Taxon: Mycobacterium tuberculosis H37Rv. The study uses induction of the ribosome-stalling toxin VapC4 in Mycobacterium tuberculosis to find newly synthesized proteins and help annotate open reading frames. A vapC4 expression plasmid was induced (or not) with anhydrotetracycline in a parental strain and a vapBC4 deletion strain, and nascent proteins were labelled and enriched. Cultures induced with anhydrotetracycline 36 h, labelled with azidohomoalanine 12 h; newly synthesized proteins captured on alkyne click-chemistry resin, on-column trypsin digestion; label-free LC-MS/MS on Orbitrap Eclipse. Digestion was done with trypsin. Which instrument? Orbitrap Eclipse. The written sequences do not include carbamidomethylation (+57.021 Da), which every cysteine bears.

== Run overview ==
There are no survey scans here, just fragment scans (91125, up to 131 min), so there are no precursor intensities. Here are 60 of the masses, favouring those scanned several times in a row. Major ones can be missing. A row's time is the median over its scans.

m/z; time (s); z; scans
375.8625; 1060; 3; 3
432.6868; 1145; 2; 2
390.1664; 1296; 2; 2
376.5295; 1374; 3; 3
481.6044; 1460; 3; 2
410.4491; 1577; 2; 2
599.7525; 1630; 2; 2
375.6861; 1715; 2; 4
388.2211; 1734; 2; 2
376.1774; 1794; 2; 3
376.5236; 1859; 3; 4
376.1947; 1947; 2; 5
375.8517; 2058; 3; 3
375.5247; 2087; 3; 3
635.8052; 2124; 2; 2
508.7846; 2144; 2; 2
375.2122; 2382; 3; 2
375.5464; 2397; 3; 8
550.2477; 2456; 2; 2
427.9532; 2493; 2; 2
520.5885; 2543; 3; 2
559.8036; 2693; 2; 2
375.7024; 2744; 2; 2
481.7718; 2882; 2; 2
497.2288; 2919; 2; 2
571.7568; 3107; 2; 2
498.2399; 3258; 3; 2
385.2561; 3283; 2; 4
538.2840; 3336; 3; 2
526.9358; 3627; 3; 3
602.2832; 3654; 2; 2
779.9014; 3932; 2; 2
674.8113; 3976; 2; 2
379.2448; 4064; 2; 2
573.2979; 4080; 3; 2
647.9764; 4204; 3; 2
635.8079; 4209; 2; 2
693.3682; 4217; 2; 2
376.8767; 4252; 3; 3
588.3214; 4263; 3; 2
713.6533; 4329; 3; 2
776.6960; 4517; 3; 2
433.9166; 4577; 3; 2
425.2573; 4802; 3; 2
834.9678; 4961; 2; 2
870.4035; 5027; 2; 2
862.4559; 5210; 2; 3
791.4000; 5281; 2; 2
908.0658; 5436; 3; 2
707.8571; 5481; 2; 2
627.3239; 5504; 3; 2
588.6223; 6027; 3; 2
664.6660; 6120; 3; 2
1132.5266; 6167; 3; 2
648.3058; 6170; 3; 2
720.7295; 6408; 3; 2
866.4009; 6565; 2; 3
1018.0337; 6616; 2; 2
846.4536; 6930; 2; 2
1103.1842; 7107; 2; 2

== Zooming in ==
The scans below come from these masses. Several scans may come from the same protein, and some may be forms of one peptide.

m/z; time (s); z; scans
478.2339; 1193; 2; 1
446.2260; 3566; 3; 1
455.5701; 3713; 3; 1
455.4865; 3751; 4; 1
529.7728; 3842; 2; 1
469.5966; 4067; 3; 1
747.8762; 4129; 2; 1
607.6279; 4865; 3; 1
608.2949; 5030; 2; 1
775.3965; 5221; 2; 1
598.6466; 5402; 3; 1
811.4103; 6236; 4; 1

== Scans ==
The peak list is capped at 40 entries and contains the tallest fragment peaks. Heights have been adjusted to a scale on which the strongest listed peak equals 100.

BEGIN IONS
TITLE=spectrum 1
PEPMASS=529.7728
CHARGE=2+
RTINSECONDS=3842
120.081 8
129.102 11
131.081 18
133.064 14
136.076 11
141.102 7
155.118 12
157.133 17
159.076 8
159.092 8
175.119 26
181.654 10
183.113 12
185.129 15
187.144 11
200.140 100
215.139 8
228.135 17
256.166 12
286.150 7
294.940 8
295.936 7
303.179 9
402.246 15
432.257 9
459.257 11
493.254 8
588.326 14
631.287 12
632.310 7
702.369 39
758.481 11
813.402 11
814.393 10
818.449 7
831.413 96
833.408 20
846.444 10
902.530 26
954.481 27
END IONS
Possible peptides:
* NIENWVQR (near certain, 99%)
Fragment annotation: 159.09 imm. W, 175.12 y1, 200.14 a2, 228.14 b2, 286.15 y2-NH3, 303.18 y2, 402.25 y3, 588.33 y4, 702.37 y5, 813.40 y6-H2O, 814.39 y6-NH3, 831.41 y6

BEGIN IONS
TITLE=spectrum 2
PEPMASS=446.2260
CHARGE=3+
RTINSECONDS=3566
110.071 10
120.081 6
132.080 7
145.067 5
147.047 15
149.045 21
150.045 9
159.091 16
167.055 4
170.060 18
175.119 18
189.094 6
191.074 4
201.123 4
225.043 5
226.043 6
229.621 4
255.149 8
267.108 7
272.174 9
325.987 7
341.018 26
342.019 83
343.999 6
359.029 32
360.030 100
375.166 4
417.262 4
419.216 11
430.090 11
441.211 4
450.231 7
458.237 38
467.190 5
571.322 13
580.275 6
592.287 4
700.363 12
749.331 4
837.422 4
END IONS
Possible peptides:
* WLAEHEIPADR (near certain, 99%)
Fragment annotation: 110.07 imm. H, 159.09 imm. W, 175.12 y1, 229.62 y4^2, 272.17 a2, 419.22 y7^2, 441.21 y4-NH3, 458.24 y4, 467.19 int(AEHE), 571.32 y5, 700.36 y6, 837.42 y7

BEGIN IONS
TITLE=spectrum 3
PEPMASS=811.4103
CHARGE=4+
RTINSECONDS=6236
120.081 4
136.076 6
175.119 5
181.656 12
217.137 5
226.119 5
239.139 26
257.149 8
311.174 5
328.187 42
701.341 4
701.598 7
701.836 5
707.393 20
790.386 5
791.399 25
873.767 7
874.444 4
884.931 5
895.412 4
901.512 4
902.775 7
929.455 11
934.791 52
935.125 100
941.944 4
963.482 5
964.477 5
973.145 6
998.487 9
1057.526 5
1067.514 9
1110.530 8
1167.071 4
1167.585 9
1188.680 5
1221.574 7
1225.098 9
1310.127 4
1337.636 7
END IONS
Possible peptides:
* (+42.01)-TLAIPSGIDLSHIDADARPQDDLFGHVNGR (very likely, 90%)
Fragment annotation: 120.08 imm. F, 175.12 y1, 226.12 int(PQ), 239.14 b2-H2O, 257.15 b2, 328.19 b3, 791.40 y14^2, 934.79 y26^3, 935.13 y26^3 isotope, 941.94 y17^2, 998.49 y18^2, 1110.53 y20^2, 1167.07 y21^2, 1337.64 y12-NH3

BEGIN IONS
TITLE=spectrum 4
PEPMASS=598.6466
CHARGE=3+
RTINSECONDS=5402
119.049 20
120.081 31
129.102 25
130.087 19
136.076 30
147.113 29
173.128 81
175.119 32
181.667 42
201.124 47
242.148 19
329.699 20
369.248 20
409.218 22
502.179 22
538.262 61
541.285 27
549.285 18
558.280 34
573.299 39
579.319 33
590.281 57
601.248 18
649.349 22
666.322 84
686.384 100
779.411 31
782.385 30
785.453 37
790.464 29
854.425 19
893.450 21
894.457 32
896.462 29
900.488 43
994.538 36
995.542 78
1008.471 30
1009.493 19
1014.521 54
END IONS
Possible peptides:
* SRIDTLVDNLQEAYR isolated at M+1 (near certain, 99%)
Fragment annotation: 136.08 imm. Y, 175.12 y1, 242.15 int(LQ), 409.22 y3, 538.26 y4, 573.30 b5, 666.32 y5, 686.38 b6, 779.41 y6, 785.45 b7, 893.45 y7, 894.46 y7 isotope, 900.49 b8, 1008.47 y8, 1014.52 b9

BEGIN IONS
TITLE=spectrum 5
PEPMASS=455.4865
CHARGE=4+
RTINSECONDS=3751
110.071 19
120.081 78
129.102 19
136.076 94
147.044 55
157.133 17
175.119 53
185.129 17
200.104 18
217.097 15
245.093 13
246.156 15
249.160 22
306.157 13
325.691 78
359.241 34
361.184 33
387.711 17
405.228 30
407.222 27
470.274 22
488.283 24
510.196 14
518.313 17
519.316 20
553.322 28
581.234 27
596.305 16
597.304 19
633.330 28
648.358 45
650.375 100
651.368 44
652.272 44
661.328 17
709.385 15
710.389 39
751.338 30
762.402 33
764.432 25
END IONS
Possible peptides:
* DEQHAAVLAAYPGHIAR (near certain, 99%)
Fragment annotation: 110.07 imm. H, 136.08 imm. Y, 157.13 int(LA-CO), 175.12 y1, 185.13 int(LA), 246.16 y2, 325.69 y6^2, 359.24 y3, 405.23 int(PGHI), 407.22 y7^2, 510.20 b4, 553.32 y5, 581.23 b5, 650.38 y6, 652.27 b6, 751.34 b7

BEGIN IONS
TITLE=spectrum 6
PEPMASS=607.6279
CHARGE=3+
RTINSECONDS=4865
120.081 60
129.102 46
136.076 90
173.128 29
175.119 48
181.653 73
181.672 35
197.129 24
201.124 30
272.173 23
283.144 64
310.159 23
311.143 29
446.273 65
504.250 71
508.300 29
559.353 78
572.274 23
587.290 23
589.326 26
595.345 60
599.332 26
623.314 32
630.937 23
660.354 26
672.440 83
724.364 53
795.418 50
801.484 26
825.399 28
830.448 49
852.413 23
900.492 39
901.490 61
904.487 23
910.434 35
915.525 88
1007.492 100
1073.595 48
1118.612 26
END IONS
Possible peptides: unassigned

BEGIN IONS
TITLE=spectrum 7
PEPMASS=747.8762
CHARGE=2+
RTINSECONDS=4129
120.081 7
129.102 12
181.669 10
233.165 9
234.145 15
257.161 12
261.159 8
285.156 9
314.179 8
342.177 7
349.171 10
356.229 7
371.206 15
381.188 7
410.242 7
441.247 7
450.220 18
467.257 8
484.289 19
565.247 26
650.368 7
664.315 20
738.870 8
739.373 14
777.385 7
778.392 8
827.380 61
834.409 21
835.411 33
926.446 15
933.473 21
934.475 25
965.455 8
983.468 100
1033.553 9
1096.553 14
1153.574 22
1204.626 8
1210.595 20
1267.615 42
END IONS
Possible peptides:
* AGVGGGIGVYVDTDSK (near certain, 99%)
Fragment annotation: 129.10 y1-H2O, 234.15 y2, 257.16 a4, 285.16 b4, 342.18 b5, 349.17 y3, 381.19 b6-H2O, 450.22 y4, 565.25 y5, 650.37 b9-H2O, 664.32 y6, 738.87 precursor-H2O^2, 739.37 precursor-H2O^2 isotope, 827.38 y7, 926.45 y8, 965.46 y9-H2O, 983.47 y9, 1096.55 y10, 1153.57 y11, 1210.60 y12, 1267.62 y13

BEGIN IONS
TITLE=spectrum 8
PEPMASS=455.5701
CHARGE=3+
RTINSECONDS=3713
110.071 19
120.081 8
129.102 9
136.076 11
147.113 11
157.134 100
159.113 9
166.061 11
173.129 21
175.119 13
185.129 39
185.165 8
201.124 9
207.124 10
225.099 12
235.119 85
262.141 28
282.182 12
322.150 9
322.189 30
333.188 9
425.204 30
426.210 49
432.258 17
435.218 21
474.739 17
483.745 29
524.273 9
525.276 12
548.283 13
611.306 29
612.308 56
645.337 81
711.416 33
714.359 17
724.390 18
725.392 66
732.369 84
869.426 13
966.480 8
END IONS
Possible peptides:
* LAVDPHSPPEFR (near certain, 99%)
Fragment annotation: 110.07 imm. H, 120.08 imm. F, 157.13 a2, 175.12 y1, 185.13 b2, 207.12 int(PH-CO), 225.10 int(HS), 235.12 int(PH), 322.15 int(PHS), 322.19 y2, 426.21 y7-H2O^2, 435.22 y7^2, 474.74 y8-H2O^2, 483.75 y8^2, 548.28 y4, 645.34 y5, 714.36 y6-H2O, 732.37 y6, 869.43 y7, 966.48 y8
Further peaks fit a co-eluting peptide: ALISVYDK/2 at m/z 454.76, with 147.11 y1, 262.14 y2, 425.20 y3, 524.27 y4, 611.31 y5, 724.39 y6

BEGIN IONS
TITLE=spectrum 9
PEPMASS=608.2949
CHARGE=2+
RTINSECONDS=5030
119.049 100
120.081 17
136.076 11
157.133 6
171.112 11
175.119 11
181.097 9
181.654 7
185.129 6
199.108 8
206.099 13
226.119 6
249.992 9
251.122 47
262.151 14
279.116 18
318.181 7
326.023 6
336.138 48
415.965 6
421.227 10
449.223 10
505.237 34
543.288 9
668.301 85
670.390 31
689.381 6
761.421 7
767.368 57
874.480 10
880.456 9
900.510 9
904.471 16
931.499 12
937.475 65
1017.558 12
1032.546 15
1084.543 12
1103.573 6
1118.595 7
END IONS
Possible peptides:
* MFGLVYGGESR (near certain, 99%)
Fragment annotation: 120.08 imm. F, 136.08 imm. Y, 171.11 int(GL), 175.12 y1, 251.12 a2, 262.15 y2, 279.12 b2, 318.18 int(FGL), 336.14 b3, 421.23 a4, 449.22 b4, 505.24 y5, 668.30 y6, 767.37 y7, 880.46 y8, 937.48 y9, 1084.54 y10

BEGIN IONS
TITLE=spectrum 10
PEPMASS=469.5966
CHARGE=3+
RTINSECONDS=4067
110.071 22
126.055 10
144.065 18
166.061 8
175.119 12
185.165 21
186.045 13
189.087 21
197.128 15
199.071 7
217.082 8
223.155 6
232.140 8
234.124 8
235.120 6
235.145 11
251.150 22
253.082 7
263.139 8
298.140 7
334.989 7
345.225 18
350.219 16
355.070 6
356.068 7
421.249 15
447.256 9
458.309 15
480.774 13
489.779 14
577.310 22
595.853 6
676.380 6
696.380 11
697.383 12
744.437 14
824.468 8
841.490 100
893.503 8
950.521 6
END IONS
Possible peptides:
* DTVIHPGTQLLGR (near certain, 99%)
Fragment annotation: 110.07 imm. H, 175.12 y1, 189.09 a2, 199.07 b2-H2O, 217.08 b2, 223.16 int(IH-CO), 232.14 y2, 235.12 int(HP), 251.15 int(IH), 298.14 b3-H2O, 345.23 y3, 350.22 int(VIH), 421.25 y8^2, 458.31 y4, 480.77 y9-H2O^2, 489.78 y9^2, 595.85 y11^2, 744.44 y7, 824.47 y8-NH3, 841.49 y8

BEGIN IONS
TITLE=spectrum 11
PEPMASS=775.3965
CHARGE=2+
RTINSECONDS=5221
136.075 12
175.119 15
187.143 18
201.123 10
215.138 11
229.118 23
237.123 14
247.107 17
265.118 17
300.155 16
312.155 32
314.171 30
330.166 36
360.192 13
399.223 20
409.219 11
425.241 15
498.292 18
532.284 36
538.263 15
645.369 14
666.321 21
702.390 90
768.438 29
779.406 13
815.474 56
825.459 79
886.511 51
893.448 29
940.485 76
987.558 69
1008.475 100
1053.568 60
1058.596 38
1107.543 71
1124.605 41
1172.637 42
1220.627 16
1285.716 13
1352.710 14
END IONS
Possible peptides:
* IDTLVDNLQEAYR (near certain, 99%)
Fragment annotation: 136.08 imm. Y, 175.12 y1, 201.12 a2, 229.12 b2, 312.16 b3-H2O, 330.17 b3, 409.22 y3, 425.24 b4-H2O, 538.26 y4, 666.32 y5, 779.41 y6, 893.45 y7, 1008.48 y8, 1107.54 y9, 1220.63 y10
Further peaks fit a co-eluting peptide: YTLNATALGLGGAATR/2 at m/z 775.42, with 265.12 b2, 532.28 y6, 645.37 y7, 702.39 y8, 815.47 y9, 886.51 y10, 987.56 y11, 1058.60 y12, 1172.64 y13, 1285.72 y14

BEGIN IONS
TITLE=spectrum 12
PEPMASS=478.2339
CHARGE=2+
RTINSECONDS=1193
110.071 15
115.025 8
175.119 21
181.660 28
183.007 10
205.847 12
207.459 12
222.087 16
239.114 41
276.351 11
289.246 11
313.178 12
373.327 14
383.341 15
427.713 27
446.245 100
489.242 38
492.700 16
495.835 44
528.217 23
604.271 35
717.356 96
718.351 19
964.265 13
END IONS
Possible peptides:
* THLDANER (near certain, 99%)
Fragment annotation: 110.07 imm. H, 175.12 y1, 239.11 b2, 427.71 y7^2, 489.24 y4, 604.27 y5, 717.36 y6

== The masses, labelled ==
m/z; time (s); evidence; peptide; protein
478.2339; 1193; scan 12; THLDANER; a variant or close relative of zmp1
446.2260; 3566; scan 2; WLAEHEIPADR; zmp1
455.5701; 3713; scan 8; LAVDPHSPPEFR; zmp1
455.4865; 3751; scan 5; DEQHAAVLAAYPGHIAR; zmp1
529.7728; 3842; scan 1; NIENWVQR; glmU
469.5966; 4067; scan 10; DTVIHPGTQLLGR; glmU
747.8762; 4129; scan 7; AGVGGGIGVYVDTDSK; zmp1
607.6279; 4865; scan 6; unknown; -
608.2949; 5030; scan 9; MFGLVYGGESR; zmp1
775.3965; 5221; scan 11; IDTLVDNLQEAYR; zmp1
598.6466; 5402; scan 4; SRIDTLVDNLQEAYR isolated at M+1; zmp1
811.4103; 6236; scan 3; (+42.01)-TLAIPSGIDLSHIDADARPQDDLFGHVNGR; zmp1

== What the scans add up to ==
- Scans 1 and 10: 2 peptides of Bifunctional protein GlmU (glmU, P9WMN3). These scans cover residues 283-295 and 456-463 of its 495 residues.
- Scans 2, 3, 4, 5, 7, 8, 9, 11 and 12: 9 peptides of Probable zinc metalloprotease Zmp1 (zmp1, I6X8R2) or of its close relatives.